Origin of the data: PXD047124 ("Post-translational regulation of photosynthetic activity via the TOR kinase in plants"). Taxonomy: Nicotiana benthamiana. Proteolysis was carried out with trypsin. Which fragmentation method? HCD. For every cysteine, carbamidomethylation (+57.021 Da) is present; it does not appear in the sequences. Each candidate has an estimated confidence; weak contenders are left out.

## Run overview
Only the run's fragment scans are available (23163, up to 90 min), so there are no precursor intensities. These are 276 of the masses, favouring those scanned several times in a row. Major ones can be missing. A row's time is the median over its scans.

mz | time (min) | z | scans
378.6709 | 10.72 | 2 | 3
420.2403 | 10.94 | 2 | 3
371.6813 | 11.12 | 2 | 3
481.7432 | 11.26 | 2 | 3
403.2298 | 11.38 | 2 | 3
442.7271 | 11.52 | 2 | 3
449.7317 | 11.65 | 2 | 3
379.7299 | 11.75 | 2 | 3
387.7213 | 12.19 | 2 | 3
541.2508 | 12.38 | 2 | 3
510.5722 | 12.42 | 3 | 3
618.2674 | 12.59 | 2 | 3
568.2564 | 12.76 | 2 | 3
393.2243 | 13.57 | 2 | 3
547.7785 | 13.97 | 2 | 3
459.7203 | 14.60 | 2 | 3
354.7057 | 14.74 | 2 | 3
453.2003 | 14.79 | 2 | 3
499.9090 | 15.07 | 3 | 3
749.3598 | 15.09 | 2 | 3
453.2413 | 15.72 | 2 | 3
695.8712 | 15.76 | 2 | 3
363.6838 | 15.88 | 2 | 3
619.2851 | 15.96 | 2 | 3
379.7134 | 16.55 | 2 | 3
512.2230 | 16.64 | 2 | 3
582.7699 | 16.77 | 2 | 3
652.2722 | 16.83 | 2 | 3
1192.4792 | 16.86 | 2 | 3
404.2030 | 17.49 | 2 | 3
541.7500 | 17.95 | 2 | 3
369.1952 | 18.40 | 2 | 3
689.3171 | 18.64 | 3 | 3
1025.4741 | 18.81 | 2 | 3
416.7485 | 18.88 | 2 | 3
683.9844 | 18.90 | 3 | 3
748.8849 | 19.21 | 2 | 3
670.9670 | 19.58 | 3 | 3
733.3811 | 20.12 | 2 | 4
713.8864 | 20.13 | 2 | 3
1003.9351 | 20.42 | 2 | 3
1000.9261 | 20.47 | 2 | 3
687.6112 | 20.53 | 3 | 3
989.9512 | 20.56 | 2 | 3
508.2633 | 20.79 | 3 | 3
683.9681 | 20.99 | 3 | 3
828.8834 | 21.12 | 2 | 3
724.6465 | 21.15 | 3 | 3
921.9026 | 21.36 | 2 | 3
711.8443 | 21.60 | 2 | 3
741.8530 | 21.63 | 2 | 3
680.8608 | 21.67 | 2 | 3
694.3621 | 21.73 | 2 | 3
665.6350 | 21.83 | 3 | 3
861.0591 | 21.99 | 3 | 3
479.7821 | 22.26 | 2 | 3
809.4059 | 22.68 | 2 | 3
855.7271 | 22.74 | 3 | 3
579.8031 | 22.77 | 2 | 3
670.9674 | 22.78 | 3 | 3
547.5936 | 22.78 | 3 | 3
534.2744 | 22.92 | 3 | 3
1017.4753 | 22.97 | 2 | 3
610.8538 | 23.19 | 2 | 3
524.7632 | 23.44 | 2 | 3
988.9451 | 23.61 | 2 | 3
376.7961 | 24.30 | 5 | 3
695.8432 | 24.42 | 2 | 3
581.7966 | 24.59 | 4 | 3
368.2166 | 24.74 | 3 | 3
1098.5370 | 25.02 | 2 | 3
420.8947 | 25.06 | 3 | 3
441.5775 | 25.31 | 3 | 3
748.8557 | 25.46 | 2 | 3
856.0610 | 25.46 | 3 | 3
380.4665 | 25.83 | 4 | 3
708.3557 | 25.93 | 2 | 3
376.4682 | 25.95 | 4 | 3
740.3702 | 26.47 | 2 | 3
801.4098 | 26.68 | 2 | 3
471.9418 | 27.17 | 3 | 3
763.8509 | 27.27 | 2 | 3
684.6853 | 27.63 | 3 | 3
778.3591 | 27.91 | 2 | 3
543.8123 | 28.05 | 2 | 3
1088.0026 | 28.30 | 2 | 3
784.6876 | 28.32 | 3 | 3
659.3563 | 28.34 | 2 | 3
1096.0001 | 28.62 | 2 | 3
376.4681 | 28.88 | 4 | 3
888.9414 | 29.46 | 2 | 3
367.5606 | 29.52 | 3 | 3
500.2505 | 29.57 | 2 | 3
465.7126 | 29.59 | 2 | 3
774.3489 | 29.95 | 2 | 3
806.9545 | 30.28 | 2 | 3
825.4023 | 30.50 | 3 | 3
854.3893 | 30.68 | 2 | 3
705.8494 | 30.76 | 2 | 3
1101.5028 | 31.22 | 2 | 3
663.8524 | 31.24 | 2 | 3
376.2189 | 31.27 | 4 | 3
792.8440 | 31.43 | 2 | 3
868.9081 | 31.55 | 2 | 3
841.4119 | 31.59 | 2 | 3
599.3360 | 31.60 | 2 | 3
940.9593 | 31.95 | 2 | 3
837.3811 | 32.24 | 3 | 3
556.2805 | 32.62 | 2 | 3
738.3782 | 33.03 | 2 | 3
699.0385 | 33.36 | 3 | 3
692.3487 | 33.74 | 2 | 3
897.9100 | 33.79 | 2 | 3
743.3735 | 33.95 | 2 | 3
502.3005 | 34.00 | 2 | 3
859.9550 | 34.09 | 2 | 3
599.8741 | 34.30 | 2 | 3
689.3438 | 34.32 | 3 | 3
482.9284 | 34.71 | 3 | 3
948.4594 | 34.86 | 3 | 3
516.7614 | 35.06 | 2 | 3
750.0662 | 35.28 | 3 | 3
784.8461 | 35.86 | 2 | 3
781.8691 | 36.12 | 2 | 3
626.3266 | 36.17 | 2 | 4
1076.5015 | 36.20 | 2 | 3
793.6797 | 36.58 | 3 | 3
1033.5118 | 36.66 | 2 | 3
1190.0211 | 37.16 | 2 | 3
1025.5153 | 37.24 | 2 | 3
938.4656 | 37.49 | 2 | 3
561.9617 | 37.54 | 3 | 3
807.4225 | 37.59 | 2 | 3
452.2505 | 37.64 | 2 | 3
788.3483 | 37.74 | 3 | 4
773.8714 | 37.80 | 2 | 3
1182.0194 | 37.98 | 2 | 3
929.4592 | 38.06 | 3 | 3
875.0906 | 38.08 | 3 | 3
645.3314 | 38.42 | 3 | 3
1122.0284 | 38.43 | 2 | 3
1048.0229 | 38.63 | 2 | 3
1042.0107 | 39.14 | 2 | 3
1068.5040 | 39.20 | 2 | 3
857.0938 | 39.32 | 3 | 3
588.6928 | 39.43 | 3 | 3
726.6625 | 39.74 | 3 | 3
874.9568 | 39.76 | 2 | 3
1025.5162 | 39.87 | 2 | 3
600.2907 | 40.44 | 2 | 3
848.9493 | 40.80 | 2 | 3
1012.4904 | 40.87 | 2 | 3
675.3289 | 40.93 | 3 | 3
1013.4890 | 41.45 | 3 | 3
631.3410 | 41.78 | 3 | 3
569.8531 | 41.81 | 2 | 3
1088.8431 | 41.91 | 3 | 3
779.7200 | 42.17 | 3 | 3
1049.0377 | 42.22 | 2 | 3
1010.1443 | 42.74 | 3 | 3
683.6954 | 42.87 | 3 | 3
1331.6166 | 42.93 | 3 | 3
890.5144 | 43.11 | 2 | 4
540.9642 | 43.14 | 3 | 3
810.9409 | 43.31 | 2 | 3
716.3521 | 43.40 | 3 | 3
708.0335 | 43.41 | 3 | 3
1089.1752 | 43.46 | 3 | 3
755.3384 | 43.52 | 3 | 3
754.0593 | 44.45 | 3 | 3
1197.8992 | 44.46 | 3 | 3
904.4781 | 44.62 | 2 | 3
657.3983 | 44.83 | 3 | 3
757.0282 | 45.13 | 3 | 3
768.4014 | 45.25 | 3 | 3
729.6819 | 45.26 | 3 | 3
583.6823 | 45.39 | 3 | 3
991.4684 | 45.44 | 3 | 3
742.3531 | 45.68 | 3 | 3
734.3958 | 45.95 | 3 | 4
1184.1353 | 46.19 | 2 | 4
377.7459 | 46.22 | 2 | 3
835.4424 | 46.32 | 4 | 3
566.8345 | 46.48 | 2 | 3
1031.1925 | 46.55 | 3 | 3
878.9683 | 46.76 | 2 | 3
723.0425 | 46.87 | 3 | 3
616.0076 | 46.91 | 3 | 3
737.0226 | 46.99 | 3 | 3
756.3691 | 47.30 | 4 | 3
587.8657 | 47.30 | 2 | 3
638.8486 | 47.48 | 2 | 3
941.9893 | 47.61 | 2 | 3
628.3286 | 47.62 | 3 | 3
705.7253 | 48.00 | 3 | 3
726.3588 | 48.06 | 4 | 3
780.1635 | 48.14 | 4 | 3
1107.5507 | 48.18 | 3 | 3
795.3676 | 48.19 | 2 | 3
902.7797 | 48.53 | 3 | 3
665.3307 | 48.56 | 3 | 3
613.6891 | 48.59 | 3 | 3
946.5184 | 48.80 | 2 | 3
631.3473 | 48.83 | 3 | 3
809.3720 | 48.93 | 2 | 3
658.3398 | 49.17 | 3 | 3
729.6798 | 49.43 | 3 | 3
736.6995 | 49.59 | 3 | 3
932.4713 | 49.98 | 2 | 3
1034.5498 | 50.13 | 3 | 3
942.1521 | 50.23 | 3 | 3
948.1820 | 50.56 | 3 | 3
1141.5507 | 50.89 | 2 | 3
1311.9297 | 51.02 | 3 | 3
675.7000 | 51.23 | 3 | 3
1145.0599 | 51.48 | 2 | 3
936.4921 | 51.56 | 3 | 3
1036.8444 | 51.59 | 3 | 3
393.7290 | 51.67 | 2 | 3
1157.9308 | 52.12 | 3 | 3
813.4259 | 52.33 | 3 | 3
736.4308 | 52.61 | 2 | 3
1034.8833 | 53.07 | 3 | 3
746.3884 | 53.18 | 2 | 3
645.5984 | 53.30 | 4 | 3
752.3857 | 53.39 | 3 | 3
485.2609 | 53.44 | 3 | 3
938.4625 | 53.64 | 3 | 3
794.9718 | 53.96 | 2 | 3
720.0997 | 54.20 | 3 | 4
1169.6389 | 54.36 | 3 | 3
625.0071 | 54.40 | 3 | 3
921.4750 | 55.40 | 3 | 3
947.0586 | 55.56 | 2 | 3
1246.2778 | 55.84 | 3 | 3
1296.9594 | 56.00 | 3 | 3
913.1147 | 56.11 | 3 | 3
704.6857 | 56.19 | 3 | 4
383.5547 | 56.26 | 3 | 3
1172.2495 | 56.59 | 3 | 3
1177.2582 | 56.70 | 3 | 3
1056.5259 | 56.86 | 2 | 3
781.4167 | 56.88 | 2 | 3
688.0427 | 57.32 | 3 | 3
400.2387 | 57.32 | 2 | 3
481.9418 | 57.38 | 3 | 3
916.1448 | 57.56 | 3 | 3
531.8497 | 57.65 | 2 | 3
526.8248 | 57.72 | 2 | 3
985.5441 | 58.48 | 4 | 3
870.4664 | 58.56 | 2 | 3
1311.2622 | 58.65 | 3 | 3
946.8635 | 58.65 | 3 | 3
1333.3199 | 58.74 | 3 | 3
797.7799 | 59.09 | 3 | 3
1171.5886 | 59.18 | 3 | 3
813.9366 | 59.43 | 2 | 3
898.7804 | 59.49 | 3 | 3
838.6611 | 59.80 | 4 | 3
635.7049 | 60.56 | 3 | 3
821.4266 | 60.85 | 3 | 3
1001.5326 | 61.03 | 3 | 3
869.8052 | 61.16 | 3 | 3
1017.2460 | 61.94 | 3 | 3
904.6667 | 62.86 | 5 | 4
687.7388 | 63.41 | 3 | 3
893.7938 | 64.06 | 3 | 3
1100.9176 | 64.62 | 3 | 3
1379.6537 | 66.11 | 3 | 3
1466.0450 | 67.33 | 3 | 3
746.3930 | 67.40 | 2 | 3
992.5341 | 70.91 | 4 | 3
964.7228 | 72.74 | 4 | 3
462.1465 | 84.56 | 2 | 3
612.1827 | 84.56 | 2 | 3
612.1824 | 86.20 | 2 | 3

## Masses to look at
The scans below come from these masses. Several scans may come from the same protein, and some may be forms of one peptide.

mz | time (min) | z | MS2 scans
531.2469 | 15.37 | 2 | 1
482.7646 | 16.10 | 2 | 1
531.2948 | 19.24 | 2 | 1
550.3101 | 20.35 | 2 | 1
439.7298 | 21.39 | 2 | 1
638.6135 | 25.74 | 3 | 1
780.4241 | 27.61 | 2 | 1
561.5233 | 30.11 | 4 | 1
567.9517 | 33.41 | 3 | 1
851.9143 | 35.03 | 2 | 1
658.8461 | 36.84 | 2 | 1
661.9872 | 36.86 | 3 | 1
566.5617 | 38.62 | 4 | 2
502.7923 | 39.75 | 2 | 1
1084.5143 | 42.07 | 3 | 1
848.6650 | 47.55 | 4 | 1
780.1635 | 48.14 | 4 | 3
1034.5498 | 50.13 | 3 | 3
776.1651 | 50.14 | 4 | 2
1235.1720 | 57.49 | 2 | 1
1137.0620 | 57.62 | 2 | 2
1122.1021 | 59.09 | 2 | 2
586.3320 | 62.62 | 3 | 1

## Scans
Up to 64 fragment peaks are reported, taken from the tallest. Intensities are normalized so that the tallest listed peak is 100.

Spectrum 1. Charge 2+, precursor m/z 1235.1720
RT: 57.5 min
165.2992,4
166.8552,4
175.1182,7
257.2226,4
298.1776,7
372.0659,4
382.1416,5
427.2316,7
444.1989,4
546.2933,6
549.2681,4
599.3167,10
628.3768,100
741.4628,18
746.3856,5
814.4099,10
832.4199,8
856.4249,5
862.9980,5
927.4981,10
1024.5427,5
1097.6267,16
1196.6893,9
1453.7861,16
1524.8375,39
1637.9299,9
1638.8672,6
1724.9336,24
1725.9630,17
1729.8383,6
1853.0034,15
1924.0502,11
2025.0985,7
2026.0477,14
Call: PVTFTAQSIAQEVENLIPSGLVR
Posterior probability: 0.99
Not ruled out: none
Protein: Glycine cleavage system P protein (LOC107783010, A0A1S3Z4R3, Nicotiana tabacum)
Assignments: {"175.1182": "y1", "628.3768": "y6", "741.4628": "y7", "1097.6267": "y10", "1196.6893": "y11", "1453.7861": "y13", "1524.8375": "y14", "1637.9299": "y15", "1724.9336": "y16", "1853.0034": "y17", "1924.0502": "y18", "2025.0985": "y19", "298.1776": "b3", "546.2933": "b5", "832.4199": "b8", "2026.0477": "b19", "427.2316": "b4-H2O", "599.3167": "b6-H2O", "814.4099": "b8-H2O", "927.4981": "b9-H2O"}

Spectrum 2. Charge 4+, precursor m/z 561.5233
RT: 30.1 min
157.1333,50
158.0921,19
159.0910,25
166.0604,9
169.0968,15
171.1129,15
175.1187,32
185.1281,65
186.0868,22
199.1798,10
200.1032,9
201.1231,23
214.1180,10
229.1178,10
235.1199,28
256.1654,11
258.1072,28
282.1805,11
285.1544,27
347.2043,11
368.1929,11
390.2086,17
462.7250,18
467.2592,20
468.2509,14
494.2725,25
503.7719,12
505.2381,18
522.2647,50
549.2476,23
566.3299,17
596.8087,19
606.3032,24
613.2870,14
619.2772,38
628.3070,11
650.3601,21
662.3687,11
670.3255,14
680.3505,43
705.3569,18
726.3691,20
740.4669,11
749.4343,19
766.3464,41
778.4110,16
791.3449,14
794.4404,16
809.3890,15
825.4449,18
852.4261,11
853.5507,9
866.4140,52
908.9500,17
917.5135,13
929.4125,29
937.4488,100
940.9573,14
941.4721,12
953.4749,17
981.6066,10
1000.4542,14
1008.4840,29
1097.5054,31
Call: GAPHPPSM[+15.9949]LM[+15.9949]ADAWVKPYSR
Posterior probability: 0.99
Not ruled out: none
Protein: Glycine cleavage system P protein (LOC107783010, A0A1S3Z4R3, Nicotiana tabacum)
Assignments: {"175.1187": "y1", "522.2647": "y4", "650.3601": "y5", "749.4343": "y6", "468.2509": "y7^2+", "503.7719": "y8^2+", "596.8087": "y10^2+", "670.3255": "y11^2+", "940.9573": "y16^2+", "791.3449": "b8", "619.2772": "b12^2+", "158.0921": "y1-NH3", "505.2381": "y4-NH3", "917.5135": "y7-H2O", "908.9500": "y16-CH4SO^2+", "258.1072": "int(ADA)", "159.0910": "Imm-W"}

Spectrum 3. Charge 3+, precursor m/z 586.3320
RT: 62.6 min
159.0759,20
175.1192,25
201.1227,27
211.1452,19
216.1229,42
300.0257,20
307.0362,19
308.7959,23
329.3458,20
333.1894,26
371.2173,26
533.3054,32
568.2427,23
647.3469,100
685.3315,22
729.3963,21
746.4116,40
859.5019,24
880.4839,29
Call: GTGVDLIIEIVNSIASR
Posterior probability: 0.90
Not ruled out: none
Protein: HECT-type E3 ubiquitin transferase (LOC104225379, A0A1U7W608, Nicotiana sylvestris)
Assignments: {"175.1192": "y1", "333.1894": "y3", "533.3054": "y5", "647.3469": "y6", "746.4116": "y7", "859.5019": "y8", "159.0759": "b2", "729.3963": "y7-NH3", "880.4839": "b9-H2O", "201.1227": "int(SI)"}

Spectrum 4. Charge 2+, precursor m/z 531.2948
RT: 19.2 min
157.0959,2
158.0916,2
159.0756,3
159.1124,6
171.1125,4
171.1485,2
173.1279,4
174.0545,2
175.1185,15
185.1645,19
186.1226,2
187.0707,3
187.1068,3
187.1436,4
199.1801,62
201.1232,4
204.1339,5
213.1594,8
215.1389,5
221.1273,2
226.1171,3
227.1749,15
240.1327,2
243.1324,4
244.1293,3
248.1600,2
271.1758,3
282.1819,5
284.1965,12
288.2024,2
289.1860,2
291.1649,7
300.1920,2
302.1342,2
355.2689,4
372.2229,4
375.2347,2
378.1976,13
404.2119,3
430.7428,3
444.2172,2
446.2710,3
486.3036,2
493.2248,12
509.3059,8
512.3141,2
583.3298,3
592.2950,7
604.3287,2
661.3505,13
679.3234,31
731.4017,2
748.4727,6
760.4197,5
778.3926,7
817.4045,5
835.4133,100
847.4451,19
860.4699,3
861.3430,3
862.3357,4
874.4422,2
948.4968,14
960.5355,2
Call: IIGVSVDSSGK
Posterior probability: 0.99
Not ruled out: none
Protein: Glycine cleavage system P protein (LOC107783010, A0A1S3Z4R3, Nicotiana tabacum)
Assignments: {"204.1339": "y2", "291.1649": "y3", "378.1976": "y4", "493.2248": "y5", "592.2950": "y6", "679.3234": "y7", "778.3926": "y8", "835.4133": "y9", "948.4968": "y10", "227.1749": "b2", "284.1965": "b3", "186.1226": "y2-H2O", "187.1068": "y2-NH3", "817.4045": "y9-H2O", "199.1801": "a2", "157.0959": "int(GV)", "171.1125": "int(IG)", "226.1171": "int(GVS-H2O)", "244.1293": "int(GVS)", "302.1342": "int(SVD)"}

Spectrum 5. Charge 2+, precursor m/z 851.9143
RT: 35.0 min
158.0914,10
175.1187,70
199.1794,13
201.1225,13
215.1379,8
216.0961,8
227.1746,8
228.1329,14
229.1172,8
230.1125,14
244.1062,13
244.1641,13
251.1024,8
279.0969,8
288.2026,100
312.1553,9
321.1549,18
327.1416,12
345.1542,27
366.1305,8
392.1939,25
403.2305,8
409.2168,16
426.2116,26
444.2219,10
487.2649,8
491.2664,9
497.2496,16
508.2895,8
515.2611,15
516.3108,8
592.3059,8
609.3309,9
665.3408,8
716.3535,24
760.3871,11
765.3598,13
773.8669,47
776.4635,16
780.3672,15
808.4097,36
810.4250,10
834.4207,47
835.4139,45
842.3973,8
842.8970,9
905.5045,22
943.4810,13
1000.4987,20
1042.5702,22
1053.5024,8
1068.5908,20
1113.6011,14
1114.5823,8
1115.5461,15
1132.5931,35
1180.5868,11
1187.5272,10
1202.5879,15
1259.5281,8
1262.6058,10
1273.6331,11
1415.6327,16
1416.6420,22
Call: GVN[+0.9840]GTCAHEFIIDLR
Posterior probability: 0.99
Not ruled out: none
Protein: Glycine cleavage system P protein (LOC107783010, A0A1S3Z4R3, Nicotiana tabacum)
Assignments: {"175.1187": "y1", "288.2026": "y2", "403.2305": "y3", "516.3108": "y4", "776.4635": "y6", "905.5045": "y7", "1042.5702": "y8", "1113.6011": "y9", "1273.6331": "y10", "716.3535": "y12^2+", "773.8669": "y13^2+", "1415.6327": "b13", "158.0914": "y1-NH3", "765.3598": "y13-NH3^2+", "1416.6420": "b13 M+1"}

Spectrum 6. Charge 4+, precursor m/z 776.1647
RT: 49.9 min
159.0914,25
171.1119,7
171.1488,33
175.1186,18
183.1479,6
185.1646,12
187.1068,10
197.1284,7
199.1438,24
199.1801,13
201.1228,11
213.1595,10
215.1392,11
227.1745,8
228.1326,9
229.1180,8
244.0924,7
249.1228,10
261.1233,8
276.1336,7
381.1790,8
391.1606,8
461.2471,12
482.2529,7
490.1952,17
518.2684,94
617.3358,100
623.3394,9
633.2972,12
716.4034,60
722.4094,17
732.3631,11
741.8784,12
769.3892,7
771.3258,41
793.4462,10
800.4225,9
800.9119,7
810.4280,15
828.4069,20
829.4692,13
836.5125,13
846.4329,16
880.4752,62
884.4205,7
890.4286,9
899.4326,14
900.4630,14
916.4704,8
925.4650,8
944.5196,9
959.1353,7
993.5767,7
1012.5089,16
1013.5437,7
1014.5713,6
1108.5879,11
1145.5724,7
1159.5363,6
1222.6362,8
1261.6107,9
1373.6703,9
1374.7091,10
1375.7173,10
Call: VVM[+15.9949]ASDLLALTMLKPPGEFGADIVVGSAQR
Posterior probability: 0.85
Not ruled out: other - 0.15
Protein: Glycine cleavage system P protein (LOC107783010, A0A1S3Z4R3, Nicotiana tabacum)
Assignments: {"175.1186": "y1", "461.2471": "y4", "518.2684": "y5", "617.3358": "y6", "716.4034": "y7", "944.5196": "y9", "199.1438": "b2", "732.3631": "b7", "916.4704": "b9", "171.1488": "a2", "244.0924": "int(GAD)", "276.1336": "int(FGA)", "381.1790": "int(PPGE)", "391.1606": "int(GEFG)"}
Likely also present: AATTDTLTAPYNDISAVESLFK/3 at m/z 776.73, with y5 623.3394, y6 722.4094, y7 793.4462, y8 880.4752, y10 1108.5879, y11 1222.6362

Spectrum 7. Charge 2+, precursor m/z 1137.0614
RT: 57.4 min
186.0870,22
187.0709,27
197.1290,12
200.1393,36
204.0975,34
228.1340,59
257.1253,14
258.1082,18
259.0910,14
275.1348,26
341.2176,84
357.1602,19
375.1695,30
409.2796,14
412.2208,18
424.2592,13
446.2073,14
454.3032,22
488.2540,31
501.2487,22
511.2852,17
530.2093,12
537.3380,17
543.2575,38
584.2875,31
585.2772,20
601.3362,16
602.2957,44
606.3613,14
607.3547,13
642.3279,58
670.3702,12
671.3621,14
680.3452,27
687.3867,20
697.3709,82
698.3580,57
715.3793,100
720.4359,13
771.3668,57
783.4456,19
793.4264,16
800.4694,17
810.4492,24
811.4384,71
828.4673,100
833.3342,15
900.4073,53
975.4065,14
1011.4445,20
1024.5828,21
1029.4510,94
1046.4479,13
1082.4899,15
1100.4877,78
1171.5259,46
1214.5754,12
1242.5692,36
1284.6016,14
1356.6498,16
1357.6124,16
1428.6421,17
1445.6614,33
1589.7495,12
Call: NLICTLLPVSQMVEEEAAANA
Posterior probability: 0.90
Not ruled out: none
Protein: Glycine cleavage system P protein (LOC107783010, A0A1S3Z4R3, Nicotiana tabacum)
Assignments: {"204.0975": "y2", "275.1348": "y3", "1445.6614": "y14", "228.1340": "b2", "341.2176": "b3", "501.2487": "b4", "602.2957": "b5", "715.3793": "b6", "828.4673": "b7", "1024.5828": "b9", "186.0870": "y2-H2O", "187.0709": "y2-NH3", "257.1253": "y3-H2O", "258.1082": "y3-NH3", "1428.6421": "y14-NH3", "584.2875": "b5-H2O", "697.3709": "b6-H2O", "698.3580": "b6-NH3", "810.4492": "b7-H2O", "811.4384": "b7-NH3", "200.1393": "a2", "687.3867": "a6", "800.4694": "a7", "197.1290": "int(PV)", "259.0910": "int(EE)", "357.1602": "int(ICT-H2O)", "375.1695": "int(ICT)", "412.2208": "int(PVSQ)", "446.2073": "int(VSQM)", "488.2540": "int(LICT)", "543.2575": "int(PVSQM)", "642.3279": "int(PVSQMV)"}

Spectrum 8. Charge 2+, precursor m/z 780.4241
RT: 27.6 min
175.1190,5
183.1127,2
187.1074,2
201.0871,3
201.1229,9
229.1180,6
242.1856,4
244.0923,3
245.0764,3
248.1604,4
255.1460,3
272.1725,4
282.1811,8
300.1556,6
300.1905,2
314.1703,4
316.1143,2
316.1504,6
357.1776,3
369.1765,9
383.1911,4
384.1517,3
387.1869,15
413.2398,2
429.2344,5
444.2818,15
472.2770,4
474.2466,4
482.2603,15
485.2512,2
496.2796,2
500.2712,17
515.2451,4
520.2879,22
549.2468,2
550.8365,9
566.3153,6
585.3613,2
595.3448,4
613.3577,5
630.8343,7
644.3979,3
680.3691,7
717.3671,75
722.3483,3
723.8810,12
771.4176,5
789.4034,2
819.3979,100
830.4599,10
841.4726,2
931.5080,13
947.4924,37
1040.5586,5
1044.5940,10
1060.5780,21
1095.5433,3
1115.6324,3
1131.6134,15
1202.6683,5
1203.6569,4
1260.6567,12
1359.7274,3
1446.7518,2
Call: ISVEALKPSDTFPR
Posterior probability: 0.99
Not ruled out: none
Protein: Glycine cleavage system P protein (LOC107783010, A0A1S3Z4R3, Nicotiana tabacum)
Assignments: {"175.1190": "y1", "272.1725": "y2", "520.2879": "y4", "722.3483": "y6", "819.3979": "y7", "947.4924": "y8", "474.2466": "y8^2+", "1060.5780": "y9", "1131.6134": "y10", "566.3153": "y10^2+", "1260.6567": "y11", "630.8343": "y11^2+", "1359.7274": "y12", "680.3691": "y12^2+", "1446.7518": "y13", "723.8810": "y13^2+", "201.1229": "b2", "300.1905": "b3", "429.2344": "b4", "500.2712": "b5", "613.3577": "b6", "1040.5586": "b10", "255.1460": "y2-NH3", "183.1127": "b2-H2O", "282.1811": "b3-H2O", "482.2603": "b5-H2O", "595.3448": "b6-H2O", "472.2770": "a5", "585.3613": "a6", "771.4176": "p-H2O^2+", "187.1074": "int(SV)", "201.0871": "int(EA)", "229.1180": "int(VE)", "242.1856": "int(LK)", "300.1556": "int(VEA)", "314.1703": "int(EAL)", "316.1504": "int(SVE)", "387.1869": "int(SVEA)", "413.2398": "int(VEAL)"}

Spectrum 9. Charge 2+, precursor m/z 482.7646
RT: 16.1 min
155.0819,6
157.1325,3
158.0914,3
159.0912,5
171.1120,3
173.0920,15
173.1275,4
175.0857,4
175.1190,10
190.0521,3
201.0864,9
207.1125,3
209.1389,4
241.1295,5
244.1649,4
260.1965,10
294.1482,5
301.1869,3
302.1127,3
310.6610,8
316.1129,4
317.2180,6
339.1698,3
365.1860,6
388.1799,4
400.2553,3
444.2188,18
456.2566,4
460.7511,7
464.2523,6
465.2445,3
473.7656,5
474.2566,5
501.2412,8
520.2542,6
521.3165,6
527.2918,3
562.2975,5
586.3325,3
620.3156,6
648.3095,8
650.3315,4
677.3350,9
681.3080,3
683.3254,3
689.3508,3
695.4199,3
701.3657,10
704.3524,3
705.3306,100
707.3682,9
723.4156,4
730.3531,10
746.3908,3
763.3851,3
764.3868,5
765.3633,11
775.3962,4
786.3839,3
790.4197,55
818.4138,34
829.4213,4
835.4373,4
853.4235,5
Call: TRADGFGIK
Posterior probability: 0.99
Not ruled out: none
Protein: Glycine cleavage system P protein (LOC107783010, A0A1S3Z4R3, Nicotiana tabacum)
Assignments: {"260.1965": "y2", "317.2180": "y3", "707.3682": "y7", "444.2188": "b4", "501.2412": "b5", "648.3095": "b6", "705.3306": "b7", "818.4138": "b8", "241.1295": "b2-NH3", "620.3156": "a6", "677.3350": "a7", "790.4197": "a8", "171.1120": "int(GI)"}

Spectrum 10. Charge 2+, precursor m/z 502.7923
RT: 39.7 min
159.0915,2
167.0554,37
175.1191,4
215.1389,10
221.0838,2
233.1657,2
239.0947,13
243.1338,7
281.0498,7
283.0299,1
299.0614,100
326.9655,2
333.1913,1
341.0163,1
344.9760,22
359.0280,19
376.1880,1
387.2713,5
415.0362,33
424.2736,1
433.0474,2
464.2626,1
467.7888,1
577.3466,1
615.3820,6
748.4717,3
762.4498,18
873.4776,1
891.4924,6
Call: LEFDLVIR
Posterior probability: 0.99
Not ruled out: none
Protein: Uncharacterized protein LOC142173411 (LOC142173411, A0AC58TCY7, Nicotiana tabacum)
Assignments: {"175.1191": "y1", "387.2713": "y3", "615.3820": "y5", "762.4498": "y6", "891.4924": "y7", "243.1338": "b2", "873.4776": "y7-H2O", "215.1389": "a2"}

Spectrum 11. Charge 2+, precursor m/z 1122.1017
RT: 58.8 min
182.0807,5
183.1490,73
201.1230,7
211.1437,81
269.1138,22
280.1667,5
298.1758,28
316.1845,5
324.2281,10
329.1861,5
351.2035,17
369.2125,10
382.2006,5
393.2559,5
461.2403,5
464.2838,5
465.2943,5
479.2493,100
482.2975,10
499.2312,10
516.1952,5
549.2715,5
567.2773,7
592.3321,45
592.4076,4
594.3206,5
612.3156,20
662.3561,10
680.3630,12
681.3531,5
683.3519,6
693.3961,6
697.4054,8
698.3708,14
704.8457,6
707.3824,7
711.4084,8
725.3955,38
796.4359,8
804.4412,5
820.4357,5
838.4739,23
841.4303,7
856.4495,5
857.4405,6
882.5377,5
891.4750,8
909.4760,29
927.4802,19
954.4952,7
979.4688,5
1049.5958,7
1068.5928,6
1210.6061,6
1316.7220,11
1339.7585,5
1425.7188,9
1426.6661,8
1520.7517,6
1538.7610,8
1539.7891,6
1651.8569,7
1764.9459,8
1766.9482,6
Call: SEPLGTISAAPWGSALILPISY
Posterior probability: 0.99
Not ruled out: none
Protein: Glycine cleavage system P protein (LOC107783010, A0A1S3Z4R3, Nicotiana tabacum)
Assignments: {"182.0807": "y1", "269.1138": "y2", "382.2006": "y3", "479.2493": "y4", "592.3321": "y5", "1316.7220": "y12", "698.3708": "b7", "856.4495": "b9", "927.4802": "b10", "1210.6061": "b12", "1425.7188": "b15", "1538.7610": "b16", "1651.8569": "b17", "1764.9459": "b18", "461.2403": "y4-H2O", "567.2773": "b6-H2O", "680.3630": "b7-H2O", "909.4760": "b10-H2O", "1520.7517": "b16-H2O", "280.1667": "int(PIS-H2O)", "298.1758": "int(PIS)", "324.2281": "int(ILP)", "369.2125": "int(PLGT)", "482.2975": "int(PLGTI)", "499.2312": "int(PWGSA)", "612.3156": "int(PWGSAL)"}

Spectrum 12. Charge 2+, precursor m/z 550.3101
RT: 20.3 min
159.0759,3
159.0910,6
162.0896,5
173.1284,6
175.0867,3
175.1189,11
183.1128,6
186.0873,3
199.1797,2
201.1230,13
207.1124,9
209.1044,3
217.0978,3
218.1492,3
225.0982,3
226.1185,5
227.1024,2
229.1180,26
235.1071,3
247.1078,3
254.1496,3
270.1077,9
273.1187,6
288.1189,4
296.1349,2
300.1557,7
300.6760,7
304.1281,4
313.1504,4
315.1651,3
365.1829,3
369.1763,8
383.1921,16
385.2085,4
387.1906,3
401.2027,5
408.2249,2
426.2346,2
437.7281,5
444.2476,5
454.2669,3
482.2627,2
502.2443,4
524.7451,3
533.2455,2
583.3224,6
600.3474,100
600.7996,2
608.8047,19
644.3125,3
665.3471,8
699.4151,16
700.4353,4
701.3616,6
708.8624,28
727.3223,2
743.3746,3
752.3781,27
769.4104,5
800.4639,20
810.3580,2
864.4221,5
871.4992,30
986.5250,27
Call: IDATVPQSIR
Posterior probability: 0.99
Not ruled out: none
Protein: Glycine cleavage system P protein (LOC107783010, A0A1S3Z4R3, Nicotiana tabacum)
Assignments: {"175.1189": "y1", "600.3474": "y5", "300.6760": "y5^2+", "699.4151": "y6", "800.4639": "y7", "871.4992": "y8", "986.5250": "y9", "229.1180": "b2", "300.1557": "b3", "401.2027": "b4", "583.3224": "y5-NH3", "383.1921": "b4-H2O", "482.2627": "b5-H2O", "201.1230": "a2", "226.1185": "int(PQ)", "270.1077": "int(DAT-H2O)", "288.1189": "int(DAT)", "313.1504": "int(PQS)", "426.2346": "int(TVPQ)"}

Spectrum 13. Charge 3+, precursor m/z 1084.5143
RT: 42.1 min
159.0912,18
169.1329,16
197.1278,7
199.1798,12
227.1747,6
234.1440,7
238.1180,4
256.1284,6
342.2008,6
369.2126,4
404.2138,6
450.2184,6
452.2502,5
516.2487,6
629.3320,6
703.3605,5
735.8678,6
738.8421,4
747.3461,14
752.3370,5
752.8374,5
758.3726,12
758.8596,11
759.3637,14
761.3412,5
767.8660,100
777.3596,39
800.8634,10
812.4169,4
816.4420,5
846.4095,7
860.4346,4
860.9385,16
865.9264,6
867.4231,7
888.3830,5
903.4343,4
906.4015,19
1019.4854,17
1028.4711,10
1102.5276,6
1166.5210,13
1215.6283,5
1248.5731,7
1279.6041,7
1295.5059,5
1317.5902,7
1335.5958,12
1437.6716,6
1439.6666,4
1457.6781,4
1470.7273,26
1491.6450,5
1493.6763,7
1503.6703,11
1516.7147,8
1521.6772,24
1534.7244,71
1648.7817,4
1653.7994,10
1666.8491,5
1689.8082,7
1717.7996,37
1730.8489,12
Call: LIDYGFHGPTM[+15.9949]SWPVPGTLM[+15.9949]IEPTESESK
Posterior probability: 0.99
Not ruled out: none
Protein: Glycine cleavage system P protein (LOC107783010, A0A1S3Z4R3, Nicotiana tabacum)
Assignments: {"234.1440": "y2", "450.2184": "y4", "777.3596": "y7", "906.4015": "y8", "1019.4854": "y9", "1166.5210": "y10", "1279.6041": "y11", "1437.6716": "y13", "1534.7244": "y14", "767.8660": "y14^2+", "1730.8489": "y16", "865.9264": "y16^2+", "227.1747": "b2", "342.2008": "b3", "846.4095": "b7", "903.4343": "b8", "1248.5731": "b11", "1335.5958": "b12", "1521.6772": "b13", "761.3412": "b13^2+", "1717.7996": "b15", "888.3830": "y8-H2O", "1102.5276": "y10-CH4SO", "1470.7273": "y14-CH4SO", "1516.7147": "y14-H2O", "735.8678": "y14-CH4SO^2+", "758.8596": "y14-H2O^2+", "1666.8491": "y16-CH4SO", "1317.5902": "b12-H2O", "1457.6781": "b13-CH4SO", "1503.6703": "b13-H2O", "752.3370": "b13-H2O^2+", "800.8634": "b14-H2O^2+", "1653.7994": "b15-CH4SO", "199.1798": "a2", "1493.6763": "a13", "1689.8082": "a15", "169.1329": "int(PV-CO)", "197.1278": "int(PV)", "238.1180": "int(GPT-H2O)", "256.1284": "int(GPT)", "369.2126": "int(PGTL)", "452.2502": "int(PVPGT)", "516.2487": "int(PGTLM[+15.9949])", "629.3320": "int(PGTLM[+15.9949]I)", "159.0912": "Imm-W", "752.8374": "b13-H2O^2+ M+1", "759.3637": "y14-H2O^2+ M+1"}

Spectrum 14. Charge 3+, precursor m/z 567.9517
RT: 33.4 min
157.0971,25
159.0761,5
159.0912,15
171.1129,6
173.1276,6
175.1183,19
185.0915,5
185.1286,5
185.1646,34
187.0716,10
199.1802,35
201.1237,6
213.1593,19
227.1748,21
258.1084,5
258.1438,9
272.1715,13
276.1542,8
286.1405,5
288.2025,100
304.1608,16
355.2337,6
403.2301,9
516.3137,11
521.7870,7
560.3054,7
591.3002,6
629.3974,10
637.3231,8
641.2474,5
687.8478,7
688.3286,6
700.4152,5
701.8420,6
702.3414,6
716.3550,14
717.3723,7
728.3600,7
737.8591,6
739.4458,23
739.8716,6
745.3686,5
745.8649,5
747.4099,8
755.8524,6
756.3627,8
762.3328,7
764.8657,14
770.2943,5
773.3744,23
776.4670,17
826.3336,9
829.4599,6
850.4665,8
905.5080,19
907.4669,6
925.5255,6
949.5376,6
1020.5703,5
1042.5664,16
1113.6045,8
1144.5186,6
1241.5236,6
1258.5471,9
Compared with scan 5, the neutral mass is about 0.98 Da lighter. Shared peaks include that scan's y2, y3, y4, y6, y7, y8, y9 and y12^2+. Moved by the same mass, divided by the ion's charge: that scan's y13^2+ to 773.3744.
Call: GVNGTCAHEFIIDLR
Posterior probability: 0.99
Not ruled out: none
Protein: Glycine cleavage system P protein (LOC107783010, A0A1S3Z4R3, Nicotiana tabacum)
Assignments: {"175.1183": "y1", "288.2025": "y2", "403.2301": "y3", "516.3137": "y4", "629.3974": "y5", "776.4670": "y6", "905.5080": "y7", "1042.5664": "y8", "521.7870": "y8^2+", "1113.6045": "y9", "637.3231": "y10^2+", "687.8478": "y11^2+", "716.3550": "y12^2+", "773.3744": "y13^2+", "157.0971": "b2", "764.8657": "y13-NH3^2+", "755.8524": "b14-NH3^2+", "159.0761": "int(GT)", "199.1802": "int(II-CO)", "227.1748": "int(II)"}

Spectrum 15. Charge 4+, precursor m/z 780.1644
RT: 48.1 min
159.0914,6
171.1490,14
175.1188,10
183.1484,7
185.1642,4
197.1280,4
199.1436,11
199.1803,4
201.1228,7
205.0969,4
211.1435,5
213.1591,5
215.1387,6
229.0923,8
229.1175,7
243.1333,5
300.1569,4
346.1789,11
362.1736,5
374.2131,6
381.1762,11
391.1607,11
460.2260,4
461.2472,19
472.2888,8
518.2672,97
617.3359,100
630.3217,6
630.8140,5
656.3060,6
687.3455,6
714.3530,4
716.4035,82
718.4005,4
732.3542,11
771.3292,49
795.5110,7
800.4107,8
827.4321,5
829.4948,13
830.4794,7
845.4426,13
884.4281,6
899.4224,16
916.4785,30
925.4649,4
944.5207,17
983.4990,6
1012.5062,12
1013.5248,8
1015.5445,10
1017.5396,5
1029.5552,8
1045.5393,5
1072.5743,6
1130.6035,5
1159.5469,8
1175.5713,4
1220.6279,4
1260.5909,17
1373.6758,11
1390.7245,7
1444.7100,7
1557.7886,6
Compared with scan 6, the neutral mass is about 16.00 Da heavier. Recurring here: scan 6's b7, b9, y1, y4, y5, y6, y7 and y9.
Call: VVM[+15.9949]ASDLLALTM[+15.9949]LKPPGEFGADIVVGSAQR
Posterior probability: 0.99
Not ruled out: none
Protein: Glycine cleavage system P protein (LOC107783010, A0A1S3Z4R3, Nicotiana tabacum)
Assignments: {"175.1188": "y1", "374.2131": "y3", "461.2472": "y4", "518.2672": "y5", "617.3359": "y6", "716.4035": "y7", "829.4948": "y8", "944.5207": "y9", "1015.5445": "y10", "1072.5743": "y11", "800.4107": "y16^2+", "199.1436": "b2", "346.1789": "b3", "732.3542": "b7", "845.4426": "b8", "916.4785": "b9", "1029.5552": "b10", "1130.6035": "b11", "1390.7245": "b13", "714.3530": "b7-H2O", "827.4321": "b8-H2O", "171.1490": "a2", "185.1642": "int(IV-CO)", "197.1280": "int(LT-H2O)", "201.1228": "int(DL-CO)", "205.0969": "int(FG)", "213.1591": "int(IV)", "215.1387": "int(LT)", "229.1175": "int(DL)", "300.1569": "int(ADI)", "362.1736": "int(LTM[+15.9949])", "381.1762": "int(PPGE)", "391.1607": "int(GEFG)"}

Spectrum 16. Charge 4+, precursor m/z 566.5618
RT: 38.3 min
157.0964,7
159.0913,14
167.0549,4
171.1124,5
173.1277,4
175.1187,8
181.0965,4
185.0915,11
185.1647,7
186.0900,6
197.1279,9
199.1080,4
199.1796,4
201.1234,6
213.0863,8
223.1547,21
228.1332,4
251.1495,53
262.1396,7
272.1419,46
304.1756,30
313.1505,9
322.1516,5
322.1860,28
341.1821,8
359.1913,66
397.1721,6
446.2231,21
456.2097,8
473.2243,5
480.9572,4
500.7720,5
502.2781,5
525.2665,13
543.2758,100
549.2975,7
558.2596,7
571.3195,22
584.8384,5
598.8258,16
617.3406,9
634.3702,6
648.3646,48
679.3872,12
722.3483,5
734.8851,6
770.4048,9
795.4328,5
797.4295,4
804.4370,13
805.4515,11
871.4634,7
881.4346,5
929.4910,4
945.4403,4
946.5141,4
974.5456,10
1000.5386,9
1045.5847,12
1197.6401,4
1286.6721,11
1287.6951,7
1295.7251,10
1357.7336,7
Call: HLAPFLPSHPVVPTGGIPSPDK
Posterior probability: 0.99
Not ruled out: none
Protein: Glycine cleavage system P protein (LOC107783010, A0A1S3Z4R3, Nicotiana tabacum)
Assignments: {"262.1396": "y2", "359.1913": "y3", "446.2231": "y4", "543.2758": "y5", "272.1419": "y5^2+", "770.4048": "y8", "251.1495": "b2", "322.1860": "b3", "679.3872": "b6", "1000.5386": "b9", "500.7720": "b9^2+", "549.2975": "b10^2+", "598.8258": "b11^2+", "1295.7251": "b12", "648.3646": "b12^2+", "804.4370": "b16^2+", "341.1821": "y3-H2O", "525.2665": "y5-H2O", "304.1756": "b3-H2O", "795.4328": "b16-H2O^2+", "223.1547": "a2", "157.0964": "int(PS-CO)", "171.1124": "int(GI)", "181.0965": "int(PT-H2O)", "185.0915": "int(PS)", "197.1279": "int(PV)", "199.1080": "int(PT)", "213.0863": "int(PD)", "228.1332": "int(GGI)", "313.1505": "int(PTGG)", "322.1516": "int(PSH)", "397.1721": "int(PSPD)", "617.3406": "int(PSHPVV)"}

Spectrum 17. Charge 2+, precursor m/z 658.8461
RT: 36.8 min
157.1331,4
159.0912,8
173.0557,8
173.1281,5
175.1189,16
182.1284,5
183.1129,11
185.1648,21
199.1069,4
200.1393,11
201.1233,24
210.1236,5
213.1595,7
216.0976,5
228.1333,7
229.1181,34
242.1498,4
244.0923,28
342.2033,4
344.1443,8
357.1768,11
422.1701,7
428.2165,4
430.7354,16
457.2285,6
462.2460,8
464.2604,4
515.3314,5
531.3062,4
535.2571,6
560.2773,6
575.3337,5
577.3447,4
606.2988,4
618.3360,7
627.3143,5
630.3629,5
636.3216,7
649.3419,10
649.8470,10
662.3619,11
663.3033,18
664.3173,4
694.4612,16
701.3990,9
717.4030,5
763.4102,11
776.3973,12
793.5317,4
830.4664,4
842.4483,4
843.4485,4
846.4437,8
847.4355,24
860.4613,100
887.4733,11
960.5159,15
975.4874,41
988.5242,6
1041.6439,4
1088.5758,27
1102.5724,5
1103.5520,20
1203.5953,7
Call: DGALLAIGALCDK
Posterior probability: 0.99
Not ruled out: none
Protein: Probable importin-7 homolog (LOC104242680, A0A1U7Y280, Nicotiana sylvestris)
Assignments: {"422.1701": "y3", "535.2571": "y4", "606.2988": "y5", "776.3973": "y7", "847.4355": "y8", "960.5159": "y9", "173.0557": "b2", "244.0923": "b3", "357.1768": "b4", "216.0976": "a3", "649.8470": "p-H2O^2+", "242.1498": "int(GAL)"}
Likely also present: VINTWADIINR/2 at m/z 657.86, with y1 175.1189, b2 213.1595, y4 515.3314, y6 701.3990, y7 887.4733, y8 988.5242

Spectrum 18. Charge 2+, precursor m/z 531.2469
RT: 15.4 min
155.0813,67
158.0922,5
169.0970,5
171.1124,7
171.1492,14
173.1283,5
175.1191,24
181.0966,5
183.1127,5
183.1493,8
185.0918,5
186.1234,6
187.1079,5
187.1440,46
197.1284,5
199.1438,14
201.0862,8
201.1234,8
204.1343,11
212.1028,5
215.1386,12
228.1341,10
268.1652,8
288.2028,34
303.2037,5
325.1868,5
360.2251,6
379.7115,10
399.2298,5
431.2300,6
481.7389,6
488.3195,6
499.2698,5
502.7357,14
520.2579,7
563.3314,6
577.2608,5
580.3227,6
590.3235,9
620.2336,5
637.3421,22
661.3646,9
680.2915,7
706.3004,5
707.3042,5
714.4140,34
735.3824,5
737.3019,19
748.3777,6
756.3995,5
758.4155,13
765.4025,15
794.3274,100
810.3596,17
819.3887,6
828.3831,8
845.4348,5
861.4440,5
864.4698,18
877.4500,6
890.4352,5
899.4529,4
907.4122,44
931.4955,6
Call: GPLGGCCGGVK
Posterior probability: 0.98
Not ruled out: none
Protein: Non-specific lipid-transfer protein (LOC104216445, A0A1U7VQZ7, Nicotiana sylvestris)
Assignments: {"303.2037": "y3", "360.2251": "y4", "520.2579": "y5", "680.2915": "y6", "737.3019": "y7", "794.3274": "y8", "907.4122": "y9", "502.7357": "y10^2+", "155.0813": "b2", "268.1652": "b3", "325.1868": "b4", "228.1341": "int(LGG)"}

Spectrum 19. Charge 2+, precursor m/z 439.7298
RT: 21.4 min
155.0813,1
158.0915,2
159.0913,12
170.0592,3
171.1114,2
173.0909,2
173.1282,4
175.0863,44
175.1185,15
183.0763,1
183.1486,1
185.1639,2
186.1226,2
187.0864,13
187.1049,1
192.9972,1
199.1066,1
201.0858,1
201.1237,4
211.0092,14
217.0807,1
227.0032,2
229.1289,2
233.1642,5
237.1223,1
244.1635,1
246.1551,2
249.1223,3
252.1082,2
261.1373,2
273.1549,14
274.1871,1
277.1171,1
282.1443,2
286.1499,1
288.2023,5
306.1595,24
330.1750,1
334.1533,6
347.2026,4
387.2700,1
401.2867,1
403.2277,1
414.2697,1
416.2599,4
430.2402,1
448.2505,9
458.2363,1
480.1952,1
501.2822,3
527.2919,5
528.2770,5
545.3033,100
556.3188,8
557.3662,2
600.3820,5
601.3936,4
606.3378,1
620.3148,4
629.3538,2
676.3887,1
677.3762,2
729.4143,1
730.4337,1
Call: FWPTTAR
Posterior probability: 0.99
Not ruled out: none
Protein: Glycine cleavage system P protein (LOC107783010, A0A1S3Z4R3, Nicotiana tabacum)
Assignments: {"175.1185": "y1", "246.1551": "y2", "347.2026": "y3", "448.2505": "y4", "545.3033": "y5", "273.1549": "y5^2+", "334.1533": "b2", "158.0915": "y1-NH3", "229.1289": "y2-NH3", "330.1750": "y3-NH3", "430.2402": "y4-H2O", "527.2919": "y5-H2O", "528.2770": "y5-NH3", "306.1595": "a2", "155.0813": "int(TA-H2O)", "171.1114": "int(PT-CO)", "173.0909": "int(TA)", "199.1066": "int(PT)", "159.0913": "Imm-W"}

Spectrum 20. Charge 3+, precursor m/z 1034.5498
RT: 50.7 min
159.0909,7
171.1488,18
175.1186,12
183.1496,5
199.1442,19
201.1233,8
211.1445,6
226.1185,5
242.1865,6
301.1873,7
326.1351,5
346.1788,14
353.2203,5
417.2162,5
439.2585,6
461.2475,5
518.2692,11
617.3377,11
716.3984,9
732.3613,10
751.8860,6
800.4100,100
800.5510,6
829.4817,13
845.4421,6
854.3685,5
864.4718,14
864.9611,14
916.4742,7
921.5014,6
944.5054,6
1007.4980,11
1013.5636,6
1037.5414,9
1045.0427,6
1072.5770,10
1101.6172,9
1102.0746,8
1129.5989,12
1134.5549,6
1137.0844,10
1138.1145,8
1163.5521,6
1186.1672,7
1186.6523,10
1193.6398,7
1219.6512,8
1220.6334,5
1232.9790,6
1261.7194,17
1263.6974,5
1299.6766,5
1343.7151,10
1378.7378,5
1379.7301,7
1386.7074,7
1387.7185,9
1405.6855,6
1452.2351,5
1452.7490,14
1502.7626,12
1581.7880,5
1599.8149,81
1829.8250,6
The same neutral mass as scan 6, at another charge. The peaks in common include that scan's b7, b9, y1, y4, y5, y6, y7 and y9.
Call: VVM[+15.9949]ASDLLALTMLKPPGEFGADIVVGSAQR
Posterior probability: 0.99
Not ruled out: none
Protein: Glycine cleavage system P protein (LOC107783010, A0A1S3Z4R3, Nicotiana tabacum)
Assignments: {"175.1186": "y1", "461.2475": "y4", "518.2692": "y5", "617.3377": "y6", "716.3984": "y7", "829.4817": "y8", "944.5054": "y9", "1072.5770": "y11", "1219.6512": "y12", "1405.6855": "y14", "1502.7626": "y15", "751.8860": "y15^2+", "1599.8149": "y16", "800.4100": "y16^2+", "864.4718": "y17^2+", "1378.7378": "y27^2+", "1452.2351": "y28^2+", "199.1442": "b2", "346.1788": "b3", "417.2162": "b4", "732.3613": "b7", "845.4421": "b8", "916.4742": "b9", "1137.0844": "b22^2+", "1193.6398": "b23^2+", "1387.7185": "y14-H2O", "1581.7880": "y16-H2O", "353.2203": "b4-CH4SO", "171.1488": "a2", "242.1865": "int(LK)", "1452.7490": "y28^2+ M+1"}

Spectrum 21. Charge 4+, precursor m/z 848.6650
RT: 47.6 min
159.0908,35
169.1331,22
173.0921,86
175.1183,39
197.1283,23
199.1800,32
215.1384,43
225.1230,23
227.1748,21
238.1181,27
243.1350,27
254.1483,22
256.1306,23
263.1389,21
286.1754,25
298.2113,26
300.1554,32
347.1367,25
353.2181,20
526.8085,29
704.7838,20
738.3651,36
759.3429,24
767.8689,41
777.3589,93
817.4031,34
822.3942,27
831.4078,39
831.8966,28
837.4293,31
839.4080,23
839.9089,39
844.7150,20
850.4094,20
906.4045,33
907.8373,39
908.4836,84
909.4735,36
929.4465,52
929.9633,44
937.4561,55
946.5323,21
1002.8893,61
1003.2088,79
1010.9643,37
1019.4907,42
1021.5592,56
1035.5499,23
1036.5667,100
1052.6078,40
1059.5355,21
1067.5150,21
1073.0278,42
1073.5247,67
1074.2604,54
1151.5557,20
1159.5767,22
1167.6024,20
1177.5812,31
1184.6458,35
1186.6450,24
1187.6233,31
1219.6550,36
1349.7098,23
Call: RLIDYGFHGPTMSWPVPGTLM[+15.9949]IEPTESESK
Posterior probability: 0.25
Not ruled out: RLIDYGFHGPTMSWPVP[+15.9949]GTLMIEPTESESK - 0.10; other - 0.65
Same sequence; the site is what is uncertain.
Protein: Glycine cleavage system P protein (LOC107783010, A0A1S3Z4R3, Nicotiana tabacum), if the peptide is right
Assignments (top candidate): {"777.3589": "y7", "906.4045": "y8", "1019.4907": "y9", "767.8689": "y14^2+", "817.4031": "y15^2+", "1059.5355": "b9", "738.3651": "b13^2+", "173.0921": "y3-H2O^2+", "822.3942": "b14-H2O^2+", "238.1181": "int(GPT-H2O)", "254.1483": "int(VPG)", "256.1306": "int(GPT)", "159.0908": "Imm-W"}

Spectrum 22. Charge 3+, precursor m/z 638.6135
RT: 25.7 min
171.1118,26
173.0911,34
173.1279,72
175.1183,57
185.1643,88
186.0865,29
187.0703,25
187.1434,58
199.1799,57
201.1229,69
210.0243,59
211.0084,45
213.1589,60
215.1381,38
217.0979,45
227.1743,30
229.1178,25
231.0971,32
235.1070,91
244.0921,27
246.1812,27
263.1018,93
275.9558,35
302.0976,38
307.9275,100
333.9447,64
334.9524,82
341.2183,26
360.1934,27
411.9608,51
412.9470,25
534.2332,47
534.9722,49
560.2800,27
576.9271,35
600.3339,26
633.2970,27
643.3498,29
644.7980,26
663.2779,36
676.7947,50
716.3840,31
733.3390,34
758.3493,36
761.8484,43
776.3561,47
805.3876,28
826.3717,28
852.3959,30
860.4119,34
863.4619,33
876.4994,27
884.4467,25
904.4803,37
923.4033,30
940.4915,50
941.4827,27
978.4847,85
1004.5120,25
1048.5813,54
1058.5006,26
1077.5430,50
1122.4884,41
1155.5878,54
Call: FDEGLTEAQM[+15.9949]IEHM[+31.9898]SK
Posterior probability: 0.85
Not ruled out: other - 0.15
Protein: Glycine cleavage system P protein (LOC107783010, A0A1S3Z4R3, Nicotiana tabacum)
Assignments: {"534.2332": "y4", "663.2779": "y5", "776.3561": "y6", "923.4033": "y7", "1122.4884": "y9", "676.7947": "y11^2+", "733.3390": "y12^2+", "761.8484": "y13^2+", "826.3717": "y14^2+", "263.1018": "b2", "758.3493": "y6-H2O", "1058.5006": "y9-CH4SO", "644.7980": "y11-CH4SO^2+", "235.1070": "a2", "302.0976": "int(DEG)"}

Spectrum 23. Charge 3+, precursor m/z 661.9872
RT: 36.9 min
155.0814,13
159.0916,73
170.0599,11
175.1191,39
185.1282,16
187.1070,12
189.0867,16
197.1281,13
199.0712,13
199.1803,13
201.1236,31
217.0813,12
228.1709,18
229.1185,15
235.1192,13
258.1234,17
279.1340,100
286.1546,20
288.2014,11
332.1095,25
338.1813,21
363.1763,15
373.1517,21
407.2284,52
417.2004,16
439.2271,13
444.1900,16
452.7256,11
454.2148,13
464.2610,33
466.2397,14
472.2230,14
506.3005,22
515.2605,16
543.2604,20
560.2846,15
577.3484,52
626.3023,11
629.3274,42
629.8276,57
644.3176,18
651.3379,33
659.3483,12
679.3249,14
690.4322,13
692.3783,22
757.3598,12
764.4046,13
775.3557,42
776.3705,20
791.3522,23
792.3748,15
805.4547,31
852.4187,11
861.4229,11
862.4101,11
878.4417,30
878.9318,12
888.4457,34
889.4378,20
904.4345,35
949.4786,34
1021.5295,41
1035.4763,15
Call: GAPHPPSM[+15.9949]LMADAWVKPY
Posterior probability: 0.70
Not ruled out: GAPHPPSMLM[+15.9949]ADAWVKPY - 0.30
Same sequence; the site is what is uncertain.
Protein: Glycine cleavage system P protein (LOC107783010, A0A1S3Z4R3, Nicotiana tabacum)
Assignments (top candidate): {"279.1340": "y2", "407.2284": "y3", "506.3005": "y4", "692.3783": "y5", "878.4417": "y7", "949.4786": "y8", "363.1763": "b4", "644.3176": "b7", "791.3522": "b8", "904.4345": "b9", "452.7256": "b9^2+", "1035.4763": "b10", "338.1813": "y5-NH3^2+", "861.4229": "y7-NH3", "466.2397": "y8-H2O^2+", "626.3023": "b7-H2O", "373.1517": "int(DAW)", "444.1900": "int(ADAW)", "472.2230": "int(DAWV)", "159.0916": "Imm-W"}

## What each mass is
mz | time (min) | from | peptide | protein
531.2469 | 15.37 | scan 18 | GPLGGCCGGVK | Non-specific lipid-transfer protein (A0A1U7VQZ7)
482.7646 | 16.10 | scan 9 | TRADGFGIK | Glycine cleavage system P protein (A0A1S3Z4R3)
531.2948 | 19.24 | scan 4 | IIGVSVDSSGK | Glycine cleavage system P protein (A0A1S3Z4R3)
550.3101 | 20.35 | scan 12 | IDATVPQSIR | Glycine cleavage system P protein (A0A1S3Z4R3)
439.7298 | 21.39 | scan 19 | FWPTTAR | Glycine cleavage system P protein (A0A1S3Z4R3)
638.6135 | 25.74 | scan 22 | FDEGLTEAQM[+15.9949]IEHM[+31.9898]SK | Glycine cleavage system P protein (A0A1S3Z4R3)
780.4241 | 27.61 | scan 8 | ISVEALKPSDTFPR | Glycine cleavage system P protein (A0A1S3Z4R3)
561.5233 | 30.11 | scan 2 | GAPHPPSM[+15.9949]LM[+15.9949]ADAWVKPYSR | Glycine cleavage system P protein (A0A1S3Z4R3)
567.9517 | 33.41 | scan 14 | GVNGTCAHEFIIDLR | Glycine cleavage system P protein (A0A1S3Z4R3)
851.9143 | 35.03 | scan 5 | GVN[+0.9840]GTCAHEFIIDLR | Glycine cleavage system P protein (A0A1S3Z4R3)
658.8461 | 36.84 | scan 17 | DGALLAIGALCDK | Probable importin-7 homolog (A0A1U7Y280)
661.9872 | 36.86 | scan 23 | GAPHPPSM[+15.9949]LMADAWVKPY (site uncertain) | Glycine cleavage system P protein (A0A1S3Z4R3)
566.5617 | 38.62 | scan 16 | HLAPFLPSHPVVPTGGIPSPDK | Glycine cleavage system P protein (A0A1S3Z4R3)
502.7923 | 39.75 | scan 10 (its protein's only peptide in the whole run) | LEFDLVIR | Uncharacterized protein LOC142173411 (A0AC58TCY7) (rests on one peptide)
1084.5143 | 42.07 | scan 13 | LIDYGFHGPTM[+15.9949]SWPVPGTLM[+15.9949]IEPTESESK | Glycine cleavage system P protein (A0A1S3Z4R3)
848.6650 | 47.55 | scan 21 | RLIDYGFHGPTMSWPVPGTLM[+15.9949]IEPTESESK (only a guess) | Glycine cleavage system P protein (A0A1S3Z4R3), if the peptide is right
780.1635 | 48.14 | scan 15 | VVM[+15.9949]ASDLLALTM[+15.9949]LKPPGEFGADIVVGSAQR | Glycine cleavage system P protein (A0A1S3Z4R3)
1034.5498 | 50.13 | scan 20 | VVM[+15.9949]ASDLLALTMLKPPGEFGADIVVGSAQR | Glycine cleavage system P protein (A0A1S3Z4R3)
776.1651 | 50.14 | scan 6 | VVM[+15.9949]ASDLLALTMLKPPGEFGADIVVGSAQR | Glycine cleavage system P protein (A0A1S3Z4R3)
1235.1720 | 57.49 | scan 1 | PVTFTAQSIAQEVENLIPSGLVR | Glycine cleavage system P protein (A0A1S3Z4R3)
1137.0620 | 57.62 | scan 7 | NLICTLLPVSQMVEEEAAANA | Glycine cleavage system P protein (A0A1S3Z4R3)
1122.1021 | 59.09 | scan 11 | SEPLGTISAAPWGSALILPISY | Glycine cleavage system P protein (A0A1S3Z4R3)
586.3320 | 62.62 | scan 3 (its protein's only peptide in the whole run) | GTGVDLIIEIVNSIASR | HECT-type E3 ubiquitin transferase (A0A1U7W608) (rests on one peptide)

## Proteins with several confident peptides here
- Scans 1, 2, 4, 5, 6, 7, 8, 9, 11, 12, 13, 14, 15, 16, 19, 20, 22 and 23: 15 peptides of Glycine cleavage system P protein (LOC107783010, A0A1S3Z4R3, Nicotiana tabacum). These scans cover residues 75-88, 114-123, 132-147, 262-270, 317-346, 375-385, 520-542, 802-845, 884-898, 915-943, 977-996, 1011-1017 and 1026-1046 of its 1046 residues. Scan 21 may belong here too.